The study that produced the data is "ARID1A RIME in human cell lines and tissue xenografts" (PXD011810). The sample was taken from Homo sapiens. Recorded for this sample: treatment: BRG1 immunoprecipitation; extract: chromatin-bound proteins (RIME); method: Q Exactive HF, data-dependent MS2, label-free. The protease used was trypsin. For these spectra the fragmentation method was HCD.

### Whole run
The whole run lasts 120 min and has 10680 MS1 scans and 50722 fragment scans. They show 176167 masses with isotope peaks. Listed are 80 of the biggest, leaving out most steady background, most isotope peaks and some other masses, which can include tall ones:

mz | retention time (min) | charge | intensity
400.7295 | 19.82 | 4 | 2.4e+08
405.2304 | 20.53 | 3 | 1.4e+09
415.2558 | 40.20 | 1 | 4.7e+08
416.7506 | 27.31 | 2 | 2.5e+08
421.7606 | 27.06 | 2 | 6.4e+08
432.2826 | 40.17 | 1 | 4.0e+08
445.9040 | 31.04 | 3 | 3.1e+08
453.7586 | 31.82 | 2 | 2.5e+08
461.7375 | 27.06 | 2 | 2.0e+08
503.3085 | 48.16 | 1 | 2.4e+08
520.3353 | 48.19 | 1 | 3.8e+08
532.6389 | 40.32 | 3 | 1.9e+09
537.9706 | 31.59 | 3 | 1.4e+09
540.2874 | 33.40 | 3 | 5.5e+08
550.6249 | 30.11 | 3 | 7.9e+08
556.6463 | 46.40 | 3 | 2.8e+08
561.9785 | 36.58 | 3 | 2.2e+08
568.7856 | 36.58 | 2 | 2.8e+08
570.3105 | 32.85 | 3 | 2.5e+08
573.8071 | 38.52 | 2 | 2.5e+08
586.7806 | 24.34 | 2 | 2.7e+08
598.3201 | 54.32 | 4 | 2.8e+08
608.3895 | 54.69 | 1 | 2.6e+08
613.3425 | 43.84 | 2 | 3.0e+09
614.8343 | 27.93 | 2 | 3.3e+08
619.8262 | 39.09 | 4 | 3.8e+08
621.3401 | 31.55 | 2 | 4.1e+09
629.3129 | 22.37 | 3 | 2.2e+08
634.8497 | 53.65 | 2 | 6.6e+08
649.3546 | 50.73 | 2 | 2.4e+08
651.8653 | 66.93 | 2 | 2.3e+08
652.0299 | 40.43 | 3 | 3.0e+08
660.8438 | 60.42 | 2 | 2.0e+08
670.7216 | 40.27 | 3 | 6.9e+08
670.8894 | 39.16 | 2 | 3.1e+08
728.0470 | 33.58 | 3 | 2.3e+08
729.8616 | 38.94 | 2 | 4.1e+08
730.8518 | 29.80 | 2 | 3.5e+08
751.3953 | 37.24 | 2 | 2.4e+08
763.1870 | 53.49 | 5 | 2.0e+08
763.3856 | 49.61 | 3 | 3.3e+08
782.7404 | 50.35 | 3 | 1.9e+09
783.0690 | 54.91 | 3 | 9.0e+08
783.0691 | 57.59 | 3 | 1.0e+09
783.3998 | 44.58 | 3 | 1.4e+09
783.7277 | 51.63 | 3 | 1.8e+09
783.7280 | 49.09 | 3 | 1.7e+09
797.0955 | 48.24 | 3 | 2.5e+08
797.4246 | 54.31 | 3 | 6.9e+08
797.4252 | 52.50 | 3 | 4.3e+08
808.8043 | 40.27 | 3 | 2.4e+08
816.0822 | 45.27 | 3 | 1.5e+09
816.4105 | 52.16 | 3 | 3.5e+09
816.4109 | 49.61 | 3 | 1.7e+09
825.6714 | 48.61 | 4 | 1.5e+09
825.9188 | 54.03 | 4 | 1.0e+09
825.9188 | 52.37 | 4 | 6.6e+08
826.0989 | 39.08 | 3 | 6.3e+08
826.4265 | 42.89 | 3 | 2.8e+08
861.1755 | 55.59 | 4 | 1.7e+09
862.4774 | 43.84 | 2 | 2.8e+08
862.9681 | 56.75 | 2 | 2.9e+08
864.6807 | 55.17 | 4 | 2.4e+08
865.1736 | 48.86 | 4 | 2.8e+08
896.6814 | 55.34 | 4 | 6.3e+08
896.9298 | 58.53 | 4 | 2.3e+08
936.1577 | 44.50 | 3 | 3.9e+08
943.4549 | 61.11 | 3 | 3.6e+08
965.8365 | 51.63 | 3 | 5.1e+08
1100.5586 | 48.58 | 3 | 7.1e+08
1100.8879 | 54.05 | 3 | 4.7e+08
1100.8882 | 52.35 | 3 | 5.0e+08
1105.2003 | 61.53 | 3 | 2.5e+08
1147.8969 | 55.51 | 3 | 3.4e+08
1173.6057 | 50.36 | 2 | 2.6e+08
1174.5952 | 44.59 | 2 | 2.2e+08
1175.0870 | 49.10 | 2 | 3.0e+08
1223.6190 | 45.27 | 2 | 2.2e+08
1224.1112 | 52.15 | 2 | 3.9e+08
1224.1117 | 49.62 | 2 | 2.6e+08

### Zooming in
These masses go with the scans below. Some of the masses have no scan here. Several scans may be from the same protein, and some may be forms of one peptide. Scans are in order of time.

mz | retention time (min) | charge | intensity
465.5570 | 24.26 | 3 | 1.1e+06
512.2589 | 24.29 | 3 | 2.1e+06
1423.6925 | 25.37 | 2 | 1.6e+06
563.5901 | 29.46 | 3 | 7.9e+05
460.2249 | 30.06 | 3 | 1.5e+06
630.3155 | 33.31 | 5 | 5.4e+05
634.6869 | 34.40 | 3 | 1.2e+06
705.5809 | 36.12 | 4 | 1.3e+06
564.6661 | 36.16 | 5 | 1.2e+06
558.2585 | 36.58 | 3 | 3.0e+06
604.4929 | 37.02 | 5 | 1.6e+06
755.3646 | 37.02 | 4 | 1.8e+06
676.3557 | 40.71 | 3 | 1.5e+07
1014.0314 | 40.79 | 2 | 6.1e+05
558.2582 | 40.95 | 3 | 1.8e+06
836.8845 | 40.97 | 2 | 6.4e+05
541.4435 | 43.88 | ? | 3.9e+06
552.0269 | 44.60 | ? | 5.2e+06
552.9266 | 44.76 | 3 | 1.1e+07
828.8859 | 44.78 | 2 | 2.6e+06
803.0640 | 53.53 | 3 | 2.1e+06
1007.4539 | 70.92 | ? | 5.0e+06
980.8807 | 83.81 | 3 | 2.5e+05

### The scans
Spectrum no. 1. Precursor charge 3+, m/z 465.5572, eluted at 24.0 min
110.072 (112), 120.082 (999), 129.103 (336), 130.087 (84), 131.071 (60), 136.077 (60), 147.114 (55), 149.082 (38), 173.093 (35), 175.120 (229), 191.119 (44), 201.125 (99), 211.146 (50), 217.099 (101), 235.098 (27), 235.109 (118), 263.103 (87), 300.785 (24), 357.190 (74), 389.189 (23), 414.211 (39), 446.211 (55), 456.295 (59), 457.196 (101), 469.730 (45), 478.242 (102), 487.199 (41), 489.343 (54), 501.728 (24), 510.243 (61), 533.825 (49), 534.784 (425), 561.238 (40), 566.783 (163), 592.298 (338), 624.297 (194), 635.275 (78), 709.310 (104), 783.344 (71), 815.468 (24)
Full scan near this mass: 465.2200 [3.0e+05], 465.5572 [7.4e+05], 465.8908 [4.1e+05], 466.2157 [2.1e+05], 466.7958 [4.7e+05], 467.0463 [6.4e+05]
Peak labels: y1 (175.120), y6²⁺ (389.189), y7²⁺ (446.211), y8²⁺ (510.243), y9²⁺ (566.783), y10²⁺ (624.297), b2 (263.103), y6-CH4SO²⁺ (357.190), y7-CH4SO²⁺ (414.211), y8-CH4SO²⁺ (478.242), y8-NH3²⁺ (501.728), y9-CH4SO²⁺ (534.784), y10-CH4SO²⁺ (592.298), a2 (235.109), F immonium (120.082)
Best candidate: FDLQNPSRM[Oxidation]DR, very high
From: SWI/SNF complex subunit SMARCC1 (SMARCC1, Q92922)

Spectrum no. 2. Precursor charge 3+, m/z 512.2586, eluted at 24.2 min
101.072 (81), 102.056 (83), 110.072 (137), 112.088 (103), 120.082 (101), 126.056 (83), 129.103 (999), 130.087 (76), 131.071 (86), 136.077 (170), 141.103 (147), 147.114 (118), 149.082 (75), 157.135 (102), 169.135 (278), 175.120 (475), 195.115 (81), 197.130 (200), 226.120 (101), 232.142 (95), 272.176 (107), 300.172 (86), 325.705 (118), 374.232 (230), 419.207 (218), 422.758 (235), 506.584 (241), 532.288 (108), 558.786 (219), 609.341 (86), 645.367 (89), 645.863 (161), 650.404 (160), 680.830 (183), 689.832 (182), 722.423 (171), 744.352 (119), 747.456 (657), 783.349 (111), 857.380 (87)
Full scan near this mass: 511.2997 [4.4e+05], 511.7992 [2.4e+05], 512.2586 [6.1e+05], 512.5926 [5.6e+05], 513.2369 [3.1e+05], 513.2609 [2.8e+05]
Peak labels: y1 (175.120), y9²⁺ (558.786), y11²⁺ (689.832), b3 (419.207), b4 (532.288), b11²⁺ (680.830), y6-NH3 (744.352), precursor-NH3³⁺ (506.584), Q immonium (101.072), R-NH3 immonium (112.088), F immonium (120.082)
Best candidate: RFDLQNPSRMDR, high
From: SWI/SNF complex subunit SMARCC1 (SMARCC1, Q92922)

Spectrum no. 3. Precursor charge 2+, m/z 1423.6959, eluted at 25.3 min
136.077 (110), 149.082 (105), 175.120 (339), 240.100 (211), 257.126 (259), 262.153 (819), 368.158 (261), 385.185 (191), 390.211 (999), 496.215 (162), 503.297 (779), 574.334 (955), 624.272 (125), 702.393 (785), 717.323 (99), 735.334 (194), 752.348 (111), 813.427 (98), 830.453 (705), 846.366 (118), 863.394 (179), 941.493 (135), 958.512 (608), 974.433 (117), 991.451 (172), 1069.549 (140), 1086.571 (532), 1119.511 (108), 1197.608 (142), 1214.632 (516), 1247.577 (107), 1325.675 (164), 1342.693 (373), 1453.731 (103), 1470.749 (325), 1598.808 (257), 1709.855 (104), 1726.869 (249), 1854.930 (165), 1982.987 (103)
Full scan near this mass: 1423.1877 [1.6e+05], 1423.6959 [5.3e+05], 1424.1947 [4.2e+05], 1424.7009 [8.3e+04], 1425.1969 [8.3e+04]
Peak labels: y1 (175.120), y2 (262.153), y3 (390.211), y4 (503.297), y5 (574.334), y6 (702.393), y7 (830.453), y8 (958.512), y9 (1086.571), y10 (1214.632), y11 (1342.693), y12 (1470.749), y13 (1598.808), y14 (1726.869), y15 (1854.930), y16 (1982.987), b6 (735.334), b7 (863.394), b8 (991.451), b9 (1119.511), b10 (1247.577), y7-NH3 (813.427), y8-NH3 (941.493), y9-NH3 (1069.549), y10-NH3 (1197.608), y11-NH3 (1325.675), y12-NH3 (1453.731), y14-NH3 (1709.855), b6-H2O (717.323), b7-NH3 (846.366), b8-NH3 (974.433), int QQ (257.126), int QQQ (385.185), Y immonium (136.077)
Best candidate: LSYDQQQQQQQQQQQQQQALQSR at M+1, very high
From: Retinoic acid-induced protein 1 (RAI1, Q7Z5J4)

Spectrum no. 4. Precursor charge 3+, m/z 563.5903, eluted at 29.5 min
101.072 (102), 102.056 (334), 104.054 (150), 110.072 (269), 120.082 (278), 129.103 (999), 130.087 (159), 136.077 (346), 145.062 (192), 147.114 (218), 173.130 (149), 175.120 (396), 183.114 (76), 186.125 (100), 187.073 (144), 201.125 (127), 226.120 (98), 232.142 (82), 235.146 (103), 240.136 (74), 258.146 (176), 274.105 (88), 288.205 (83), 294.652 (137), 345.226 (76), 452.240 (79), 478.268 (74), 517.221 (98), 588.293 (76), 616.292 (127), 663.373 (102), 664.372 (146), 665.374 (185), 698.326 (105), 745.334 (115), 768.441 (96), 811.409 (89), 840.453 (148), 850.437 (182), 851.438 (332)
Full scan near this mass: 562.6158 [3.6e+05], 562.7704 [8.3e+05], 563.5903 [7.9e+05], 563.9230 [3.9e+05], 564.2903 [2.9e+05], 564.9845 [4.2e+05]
Peak labels: y1 (147.114), b4 (517.221), b5 (616.292), b6 (745.334), y1-H2O (129.103), y1-NH3 (130.087), y2-H2O (258.146), a5 (588.293), E immonium (102.056), M immonium (104.054), F immonium (120.082)
Best candidate: MDRNVEM[Oxidation]FM[Oxidation]NIEK, high
From: SWI/SNF complex subunit SMARCC1 (SMARCC1, Q92922)

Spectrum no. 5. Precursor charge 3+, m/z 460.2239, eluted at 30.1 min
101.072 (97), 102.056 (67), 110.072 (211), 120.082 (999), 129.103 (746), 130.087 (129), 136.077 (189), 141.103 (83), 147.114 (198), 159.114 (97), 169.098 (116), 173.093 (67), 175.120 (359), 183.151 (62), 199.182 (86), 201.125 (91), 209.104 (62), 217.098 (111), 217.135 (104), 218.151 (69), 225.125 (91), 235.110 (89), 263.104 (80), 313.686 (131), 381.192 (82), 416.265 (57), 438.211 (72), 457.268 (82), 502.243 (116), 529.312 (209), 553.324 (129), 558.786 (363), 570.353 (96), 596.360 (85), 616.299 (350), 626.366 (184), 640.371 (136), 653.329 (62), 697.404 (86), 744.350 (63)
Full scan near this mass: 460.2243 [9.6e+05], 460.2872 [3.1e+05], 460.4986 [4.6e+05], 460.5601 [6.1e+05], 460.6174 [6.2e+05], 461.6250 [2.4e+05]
Relative to scan 1, this peptide measures about 16.00 Da lighter. Shared peaks include that scan's b2 and y1. Moved by the same mass, divided by the ion's charge: that scan's y6²⁺ to 381.192, y7²⁺ to 438.211, y8²⁺ to 502.243, y9²⁺ to 558.786, y10²⁺ to 616.299.
Peak labels: y1 (175.120), y6²⁺ (381.192), y7²⁺ (438.211), y8²⁺ (502.243), y9²⁺ (558.786), y10²⁺ (616.299), b2 (263.104), y6-NH3 (744.350), a2 (235.110), Q immonium (101.072), F immonium (120.082)
Best candidate: FDLQNPSRMDR, very high
From: SWI/SNF complex subunit SMARCC1 (SMARCC1, Q92922)

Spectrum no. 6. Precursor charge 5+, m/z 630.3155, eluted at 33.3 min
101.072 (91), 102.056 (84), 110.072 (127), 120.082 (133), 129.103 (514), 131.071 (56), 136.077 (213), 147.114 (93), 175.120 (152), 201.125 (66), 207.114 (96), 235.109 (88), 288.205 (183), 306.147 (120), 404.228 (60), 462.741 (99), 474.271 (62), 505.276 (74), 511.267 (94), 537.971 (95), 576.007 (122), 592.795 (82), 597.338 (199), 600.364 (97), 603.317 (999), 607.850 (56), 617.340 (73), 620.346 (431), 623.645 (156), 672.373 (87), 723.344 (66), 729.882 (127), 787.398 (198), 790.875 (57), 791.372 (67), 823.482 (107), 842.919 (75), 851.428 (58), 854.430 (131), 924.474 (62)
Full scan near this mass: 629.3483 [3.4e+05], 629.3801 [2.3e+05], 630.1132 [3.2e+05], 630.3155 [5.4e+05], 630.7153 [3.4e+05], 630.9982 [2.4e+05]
Peak labels: y1 (147.114), y9²⁺ (607.850), y10²⁺ (672.373), y11²⁺ (729.882), y12²⁺ (787.398), y13²⁺ (851.428), b5 (511.267), b8 (924.474), b8²⁺ (462.741), b10²⁺ (592.795), b13²⁺ (723.344), y1-H2O (129.103), y13-NH3²⁺ (842.919), Q immonium (101.072), E immonium (102.056), H immonium (110.072), Y immonium (136.077)
Best candidate: SKASHHIYPYSSSQDDEEWLRPVMRK at M+1, high
From: SWI/SNF complex subunit SMARCC1 (SMARCC1, Q92922)

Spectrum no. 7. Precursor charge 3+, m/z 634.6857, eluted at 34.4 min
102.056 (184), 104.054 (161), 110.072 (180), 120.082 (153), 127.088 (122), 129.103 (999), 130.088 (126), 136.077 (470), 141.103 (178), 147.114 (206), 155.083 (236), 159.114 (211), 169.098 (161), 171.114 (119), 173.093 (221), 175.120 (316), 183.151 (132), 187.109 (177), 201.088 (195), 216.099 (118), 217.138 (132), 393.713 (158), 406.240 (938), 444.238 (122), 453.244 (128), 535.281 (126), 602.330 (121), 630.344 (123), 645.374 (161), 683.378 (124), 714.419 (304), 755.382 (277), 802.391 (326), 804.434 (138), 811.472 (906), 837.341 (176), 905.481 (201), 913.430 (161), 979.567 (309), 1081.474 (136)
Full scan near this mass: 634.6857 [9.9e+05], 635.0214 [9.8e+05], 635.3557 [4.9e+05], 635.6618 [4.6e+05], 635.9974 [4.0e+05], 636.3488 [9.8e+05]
Peak labels: y1 (147.114), y7 (714.419), y8 (811.472), y8²⁺ (406.240), y10 (979.567), y1-H2O (129.103), y1-NH3 (130.088), y2-NH3 (187.109), b7-H2O (602.330), b9-H2O (804.434), b10-H2O (905.481), a2 (171.114)
Best candidate: TPGPPGLTTTPAPPDKLGGK, low
From: Retinoic acid-induced protein 1 (RAI1, Q7Z5J4), if the peptide is right

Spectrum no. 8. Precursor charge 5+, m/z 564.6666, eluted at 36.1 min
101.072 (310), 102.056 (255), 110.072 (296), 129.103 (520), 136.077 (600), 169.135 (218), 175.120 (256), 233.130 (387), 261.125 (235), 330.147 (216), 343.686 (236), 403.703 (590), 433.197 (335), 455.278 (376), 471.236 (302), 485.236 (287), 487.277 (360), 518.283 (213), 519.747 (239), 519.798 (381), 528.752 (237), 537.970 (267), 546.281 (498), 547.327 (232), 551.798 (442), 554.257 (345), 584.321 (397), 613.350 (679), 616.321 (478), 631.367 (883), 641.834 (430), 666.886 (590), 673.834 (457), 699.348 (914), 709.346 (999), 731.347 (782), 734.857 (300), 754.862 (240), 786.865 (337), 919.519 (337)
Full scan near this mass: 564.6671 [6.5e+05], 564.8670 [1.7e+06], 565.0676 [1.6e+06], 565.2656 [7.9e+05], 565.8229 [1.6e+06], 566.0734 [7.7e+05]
Peak labels: y1 (175.120), y4 (518.283), y7²⁺ (487.277), y8²⁺ (551.798), y9²⁺ (616.321), y10²⁺ (673.834), y11²⁺ (731.347), b4 (433.197), b5 (546.281), b6 (709.346), b7²⁺ (403.703), b8²⁺ (485.236), b9²⁺ (528.752), y7-CH4SO²⁺ (455.278), y8-CH4SO²⁺ (519.798), y9-CH4SO²⁺ (584.321), y10-CH4SO²⁺ (641.834), y11-CH4SO²⁺ (699.348), y12-NH3²⁺ (786.865), b9-H2O²⁺ (519.747), int YP-CO (233.130), int YP (261.125), Q immonium (101.072), E immonium (102.056), H immonium (110.072), Y immonium (136.077)
Best candidate: ASHHIYPYSSSQDDEEWLRPVM[Oxidation]R, very high
From: SWI/SNF complex subunit SMARCC1 (SMARCC1, Q92922)

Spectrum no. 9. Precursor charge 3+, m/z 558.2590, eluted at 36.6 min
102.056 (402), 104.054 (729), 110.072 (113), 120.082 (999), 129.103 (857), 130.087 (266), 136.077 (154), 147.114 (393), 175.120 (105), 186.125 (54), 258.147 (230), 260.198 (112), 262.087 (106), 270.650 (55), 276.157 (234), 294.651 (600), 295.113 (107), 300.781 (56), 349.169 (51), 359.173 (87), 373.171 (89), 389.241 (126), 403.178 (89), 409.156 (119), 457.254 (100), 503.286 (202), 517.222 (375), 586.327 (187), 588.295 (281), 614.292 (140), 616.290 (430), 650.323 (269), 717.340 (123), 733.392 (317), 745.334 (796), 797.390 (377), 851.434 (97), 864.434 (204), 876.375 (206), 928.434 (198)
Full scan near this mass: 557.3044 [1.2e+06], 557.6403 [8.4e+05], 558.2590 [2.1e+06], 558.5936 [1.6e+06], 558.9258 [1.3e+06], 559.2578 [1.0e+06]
Compared with scan 4, the neutral mass is about 15.99 Da lighter. Recurring here: that scan's b4, b5, b6 and y1.
Peak labels: y1 (147.114), y2 (276.157), y3 (389.241), y4 (503.286), y5 (650.323), y6 (797.390), y7 (928.434), b3 (403.178), b4 (517.222), b5 (616.290), b6 (745.334), b6²⁺ (373.171), b7 (876.375), y1-H2O (129.103), y1-NH3 (130.087), y2-H2O (258.147), y5-CH4SO (586.327), y6-CH4SO (733.392), y7-CH4SO (864.434), a5 (588.295), a6 (717.340), int M[Oxidation]N (262.087), int FM[Oxidation] (295.113), int FM[Oxidation]N (409.156), E immonium (102.056), M immonium (104.054), F immonium (120.082)
Best candidate: MDRNVEMFM[Oxidation]NIEK, very high
From: SWI/SNF complex subunit SMARCC1 (SMARCC1, Q92922)

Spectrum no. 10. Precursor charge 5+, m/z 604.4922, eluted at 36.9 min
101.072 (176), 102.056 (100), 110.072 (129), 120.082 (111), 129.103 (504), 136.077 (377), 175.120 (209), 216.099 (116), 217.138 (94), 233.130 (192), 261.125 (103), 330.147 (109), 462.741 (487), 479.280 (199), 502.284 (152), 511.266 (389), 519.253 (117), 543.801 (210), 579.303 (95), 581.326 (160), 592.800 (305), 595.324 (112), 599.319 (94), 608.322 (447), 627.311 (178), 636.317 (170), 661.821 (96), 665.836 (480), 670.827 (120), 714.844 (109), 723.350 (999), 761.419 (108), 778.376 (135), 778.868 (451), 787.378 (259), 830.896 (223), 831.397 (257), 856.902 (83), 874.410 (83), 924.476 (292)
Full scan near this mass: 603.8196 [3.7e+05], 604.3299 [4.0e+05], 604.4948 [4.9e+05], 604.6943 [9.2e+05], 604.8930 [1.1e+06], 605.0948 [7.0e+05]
Peak labels: y1 (175.120), y4 (502.284), y7²⁺ (479.280), y8²⁺ (543.801), y9²⁺ (608.322), y10²⁺ (665.836), y13²⁺ (830.896), y14²⁺ (874.410), b5 (511.266), b8 (924.476), b8²⁺ (462.741), b10²⁺ (592.800), b11²⁺ (636.317), b13²⁺ (723.350), b14²⁺ (787.378), y9-H2O²⁺ (599.319), b11-H2O²⁺ (627.311), b12-H2O²⁺ (670.827), b14-H2O²⁺ (778.376), b14-NH3²⁺ (778.868), int SQ (216.099), int YP-CO (233.130), int YP (261.125), Q immonium (101.072), E immonium (102.056), H immonium (110.072), Y immonium (136.077), y13²⁺ isotope (831.397)
Best candidate: SKASHHIYPYSSSQDDEEWLRPVMR, very high
From: SWI/SNF complex subunit SMARCC1 (SMARCC1, Q92922)

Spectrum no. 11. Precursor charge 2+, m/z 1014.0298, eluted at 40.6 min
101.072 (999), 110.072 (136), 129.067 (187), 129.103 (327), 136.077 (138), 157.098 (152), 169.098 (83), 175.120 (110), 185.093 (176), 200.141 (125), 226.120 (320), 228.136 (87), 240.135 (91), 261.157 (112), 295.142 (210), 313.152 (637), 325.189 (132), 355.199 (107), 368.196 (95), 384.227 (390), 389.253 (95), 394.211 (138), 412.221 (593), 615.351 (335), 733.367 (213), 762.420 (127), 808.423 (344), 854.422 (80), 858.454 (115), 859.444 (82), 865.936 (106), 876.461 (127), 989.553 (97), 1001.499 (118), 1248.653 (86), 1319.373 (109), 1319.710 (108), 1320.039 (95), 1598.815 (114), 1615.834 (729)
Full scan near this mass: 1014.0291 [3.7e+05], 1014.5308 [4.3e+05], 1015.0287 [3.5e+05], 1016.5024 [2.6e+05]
Peak labels: y2 (261.157), y3 (389.253), y5 (615.351), y6 (762.420), y7 (876.461), y8 (989.553), y10 (1248.653), y14 (1615.834), y14²⁺ (808.423), b2 (185.093), b3 (313.152), b4 (412.221), y1-H2O (129.103), y7-H2O (858.454), y7-NH3 (859.444), y14-NH3 (1598.815), b3-H2O (295.142), b4-H2O (394.211), a2 (157.098), a4 (384.227), int PA (169.098), int QV-CO (200.141), int PQ (226.120), int QV (228.136), int PAA (240.135), int PQV (325.189), int PEK (355.199), int PAAQ (368.196), Q immonium (101.072)
Best candidate: SPQVPAAQQMLNFPEKNK, very high
From: SWI/SNF complex subunit SMARCC1 (SMARCC1, Q92922)

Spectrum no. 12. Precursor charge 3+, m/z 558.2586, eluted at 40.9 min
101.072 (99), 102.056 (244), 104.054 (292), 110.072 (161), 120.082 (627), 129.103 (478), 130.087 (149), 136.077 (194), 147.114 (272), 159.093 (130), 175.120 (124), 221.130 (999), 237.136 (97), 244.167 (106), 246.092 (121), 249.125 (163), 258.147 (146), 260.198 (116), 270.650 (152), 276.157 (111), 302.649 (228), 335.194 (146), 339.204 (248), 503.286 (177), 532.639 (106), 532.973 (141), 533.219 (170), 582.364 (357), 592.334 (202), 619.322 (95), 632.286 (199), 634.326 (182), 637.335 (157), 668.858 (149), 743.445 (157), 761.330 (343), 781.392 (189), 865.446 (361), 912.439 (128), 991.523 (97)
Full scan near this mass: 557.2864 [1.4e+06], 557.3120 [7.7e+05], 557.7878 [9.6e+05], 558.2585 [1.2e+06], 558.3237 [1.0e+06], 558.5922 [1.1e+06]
The same precursor as scan 9, but 4 min later. A modification may sit on another residue here, which would move the fragments between the two sites. Shared peaks include scan 9's y1, y2 and y4.
Peak labels: y1 (147.114), y2 (276.157), y4 (503.286), y5 (634.326), y6 (781.392), y7 (912.439), b4 (533.219), b5 (632.286), b6 (761.330), y1-H2O (129.103), y1-NH3 (130.087), y2-H2O (258.147), E immonium (102.056), M immonium (104.054), F immonium (120.082)
Best candidate: M[Oxidation]DRNVEMFMNIEK, very high
From: SWI/SNF complex subunit SMARCC1 (SMARCC1, Q92922)

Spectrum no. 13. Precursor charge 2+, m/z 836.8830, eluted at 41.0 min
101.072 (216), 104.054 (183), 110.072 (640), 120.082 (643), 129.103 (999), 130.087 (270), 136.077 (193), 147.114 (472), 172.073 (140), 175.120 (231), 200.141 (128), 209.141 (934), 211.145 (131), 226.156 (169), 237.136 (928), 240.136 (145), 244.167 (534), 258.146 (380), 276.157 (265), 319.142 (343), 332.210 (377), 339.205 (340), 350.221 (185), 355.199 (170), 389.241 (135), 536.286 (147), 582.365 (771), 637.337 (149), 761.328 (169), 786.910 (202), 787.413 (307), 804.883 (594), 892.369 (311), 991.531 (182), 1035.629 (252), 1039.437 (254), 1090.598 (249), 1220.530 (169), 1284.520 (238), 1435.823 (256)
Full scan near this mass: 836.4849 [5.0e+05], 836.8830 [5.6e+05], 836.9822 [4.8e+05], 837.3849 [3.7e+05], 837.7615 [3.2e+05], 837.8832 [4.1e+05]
The same neutral mass as scan 12, at another charge and at about the same time. The peaks in common include that scan's b6, y1 and y2.
Peak labels: y1 (147.114), y2 (276.157), y3 (389.241), b6 (761.328), b7 (892.369), b8 (1039.437), b10 (1284.520), y1-H2O (129.103), y1-NH3 (130.087), y2-H2O (258.146), b10-CH4SO (1220.530), precursor-CH4SO²⁺ (804.883), M immonium (104.054), F immonium (120.082)
Best candidate: M[Oxidation]DRNVEMFMNIEK, high
From: SWI/SNF complex subunit SMARCC1 (SMARCC1, Q92922)

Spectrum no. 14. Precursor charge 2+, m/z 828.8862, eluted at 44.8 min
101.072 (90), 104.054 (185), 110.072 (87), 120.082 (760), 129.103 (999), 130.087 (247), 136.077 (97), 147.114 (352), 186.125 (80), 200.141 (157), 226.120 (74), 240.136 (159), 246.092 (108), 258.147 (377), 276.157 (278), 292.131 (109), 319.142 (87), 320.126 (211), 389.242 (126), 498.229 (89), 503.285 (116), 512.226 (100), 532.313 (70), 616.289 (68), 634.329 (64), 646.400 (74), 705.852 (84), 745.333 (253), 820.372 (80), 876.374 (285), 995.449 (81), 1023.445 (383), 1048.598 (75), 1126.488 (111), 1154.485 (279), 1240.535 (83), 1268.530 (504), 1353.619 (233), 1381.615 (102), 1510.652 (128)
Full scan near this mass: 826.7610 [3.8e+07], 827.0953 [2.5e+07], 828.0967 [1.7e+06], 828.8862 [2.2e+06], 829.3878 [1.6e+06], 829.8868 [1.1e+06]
Compared with scan 13, this peptide measures about 15.99 Da lighter. Recurring here: that scan's y1, y2 and y3. Shifted by that mass: scan 13's b6 to 745.333, b7 to 876.374, b8 to 1023.445, b10 to 1268.530.
Peak labels: y1 (147.114), y2 (276.157), y3 (389.242), y4 (503.285), y5 (634.329), y11²⁺ (705.852), b5 (616.289), b6 (745.333), b7 (876.374), b8 (1023.445), b8²⁺ (512.226), b9 (1154.485), b10 (1268.530), b11 (1381.615), b12 (1510.652), y1-H2O (129.103), y1-NH3 (130.087), y2-H2O (258.147), a8 (995.449), a9 (1126.488), a10 (1240.535), a11 (1353.619), precursor-NH3²⁺ (820.372), int MN (246.092), M immonium (104.054), F immonium (120.082)
Best candidate: MDRNVEMFMNIEK, very high
From: SWI/SNF complex subunit SMARCC1 (SMARCC1, Q92922)

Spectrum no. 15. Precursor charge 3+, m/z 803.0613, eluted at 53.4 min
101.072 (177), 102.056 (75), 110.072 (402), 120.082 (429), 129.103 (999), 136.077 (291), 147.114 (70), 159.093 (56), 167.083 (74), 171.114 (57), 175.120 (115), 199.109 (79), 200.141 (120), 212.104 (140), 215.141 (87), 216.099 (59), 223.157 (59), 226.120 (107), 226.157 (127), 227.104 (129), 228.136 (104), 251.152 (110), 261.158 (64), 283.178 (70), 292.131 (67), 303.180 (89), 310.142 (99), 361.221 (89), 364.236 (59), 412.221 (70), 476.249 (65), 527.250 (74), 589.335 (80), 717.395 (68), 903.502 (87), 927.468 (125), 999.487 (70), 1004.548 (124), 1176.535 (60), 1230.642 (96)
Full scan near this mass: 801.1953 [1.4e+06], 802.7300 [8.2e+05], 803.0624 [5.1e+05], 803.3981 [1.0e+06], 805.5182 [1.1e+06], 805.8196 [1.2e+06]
Peak labels: y1 (175.120), y3 (361.221), y4 (476.249), y5 (589.335), y6 (717.395), y8 (903.502), y9 (1004.548), y11 (1230.642), b11 (1176.535), int GGP (212.104), int GPA (226.120), Q immonium (101.072), E immonium (102.056), F immonium (120.082), W immonium (159.093)
Best candidate: DGGPATKFWESPETVSQLDSVR at M+1, high
From: SWI/SNF complex subunit SMARCC1 (SMARCC1, Q92922)

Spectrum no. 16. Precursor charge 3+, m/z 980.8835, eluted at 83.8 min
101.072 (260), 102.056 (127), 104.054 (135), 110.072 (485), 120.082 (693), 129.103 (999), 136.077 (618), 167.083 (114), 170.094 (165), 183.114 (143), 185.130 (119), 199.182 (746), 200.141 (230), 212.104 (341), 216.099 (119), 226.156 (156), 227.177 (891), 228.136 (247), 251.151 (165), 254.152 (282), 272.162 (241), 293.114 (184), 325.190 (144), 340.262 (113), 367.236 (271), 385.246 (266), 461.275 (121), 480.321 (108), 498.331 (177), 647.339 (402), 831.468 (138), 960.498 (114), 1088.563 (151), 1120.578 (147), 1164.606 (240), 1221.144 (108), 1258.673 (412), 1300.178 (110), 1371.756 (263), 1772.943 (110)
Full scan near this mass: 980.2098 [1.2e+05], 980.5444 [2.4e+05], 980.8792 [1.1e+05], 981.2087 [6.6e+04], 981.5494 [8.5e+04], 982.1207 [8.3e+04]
Peak labels: y4 (461.275), y6 (647.339), y8 (831.468), y9 (960.498), y10 (1088.563), y12 (1258.673), y13 (1371.756), y22²⁺ (1164.606), y23²⁺ (1221.144), y25²⁺ (1300.178), b2 (227.177), b3 (340.262), b5 (498.331), y1-H2O (129.103), y21-NH3²⁺ (1120.578), b5-H2O (480.321), a2 (199.182), int LSA-H2O (254.152), int LSA (272.162), int LLSA (385.246), Q immonium (101.072), E immonium (102.056)
Best candidate: LLLSALAQEDLASEILGLQEAIGEKADK at M+2, high
From: Retinoic acid-induced protein 1 (RAI1, Q7Z5J4)

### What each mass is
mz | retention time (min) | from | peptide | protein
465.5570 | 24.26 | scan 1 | FDLQNPSRM[Oxidation]DR | SMARCC1
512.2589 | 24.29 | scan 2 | RFDLQNPSRMDR | SMARCC1
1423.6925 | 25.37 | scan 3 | LSYDQQQQQQQQQQQQQQALQSR at M+1 | RAI1
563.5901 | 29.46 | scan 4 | MDRNVEM[Oxidation]FM[Oxidation]NIEK | SMARCC1
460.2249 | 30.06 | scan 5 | FDLQNPSRMDR | SMARCC1
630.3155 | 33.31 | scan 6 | SKASHHIYPYSSSQDDEEWLRPVMRK at M+1 | SMARCC1
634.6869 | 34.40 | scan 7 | TPGPPGLTTTPAPPDKLGGK (uncertain) | RAI1, if the peptide is right
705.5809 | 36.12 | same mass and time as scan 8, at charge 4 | ASHHIYPYSSSQDDEEWLRPVM[Oxidation]R | SMARCC1
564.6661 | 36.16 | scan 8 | ASHHIYPYSSSQDDEEWLRPVM[Oxidation]R | SMARCC1
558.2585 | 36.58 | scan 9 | MDRNVEMFM[Oxidation]NIEK | SMARCC1
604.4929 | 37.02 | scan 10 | SKASHHIYPYSSSQDDEEWLRPVMR | SMARCC1
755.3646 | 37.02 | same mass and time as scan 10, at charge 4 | SKASHHIYPYSSSQDDEEWLRPVMR | SMARCC1
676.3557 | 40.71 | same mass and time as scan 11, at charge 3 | SPQVPAAQQMLNFPEKNK | SMARCC1
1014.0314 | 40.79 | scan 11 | SPQVPAAQQMLNFPEKNK | SMARCC1
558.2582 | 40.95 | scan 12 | M[Oxidation]DRNVEMFMNIEK | SMARCC1
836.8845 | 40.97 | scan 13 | M[Oxidation]DRNVEMFMNIEK | SMARCC1
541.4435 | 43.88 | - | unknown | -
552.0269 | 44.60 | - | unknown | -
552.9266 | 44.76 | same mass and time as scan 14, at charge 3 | MDRNVEMFMNIEK | SMARCC1
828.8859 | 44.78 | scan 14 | MDRNVEMFMNIEK | SMARCC1
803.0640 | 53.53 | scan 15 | DGGPATKFWESPETVSQLDSVR at M+1 | SMARCC1
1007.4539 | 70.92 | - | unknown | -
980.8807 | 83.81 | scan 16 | LLLSALAQEDLASEILGLQEAIGEKADK at M+2 | RAI1

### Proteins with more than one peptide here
- Scans 1, 2, 4, 5, 6, 8, 9, 10, 11, 12, 13, 14 and 15: 8 peptides of SWI/SNF complex subunit SMARCC1 (SMARCC1, Q92922). These scans cover residues 35-56, 136-157, 200-225 and 573-590 of its 1105 residues.
- Scans 3 and 16: 2 peptides of Retinoic acid-induced protein 1 (RAI1, Q7Z5J4). These scans cover residues 274-296 and 597-624 of its 1906 residues. Scan 7 may belong here too.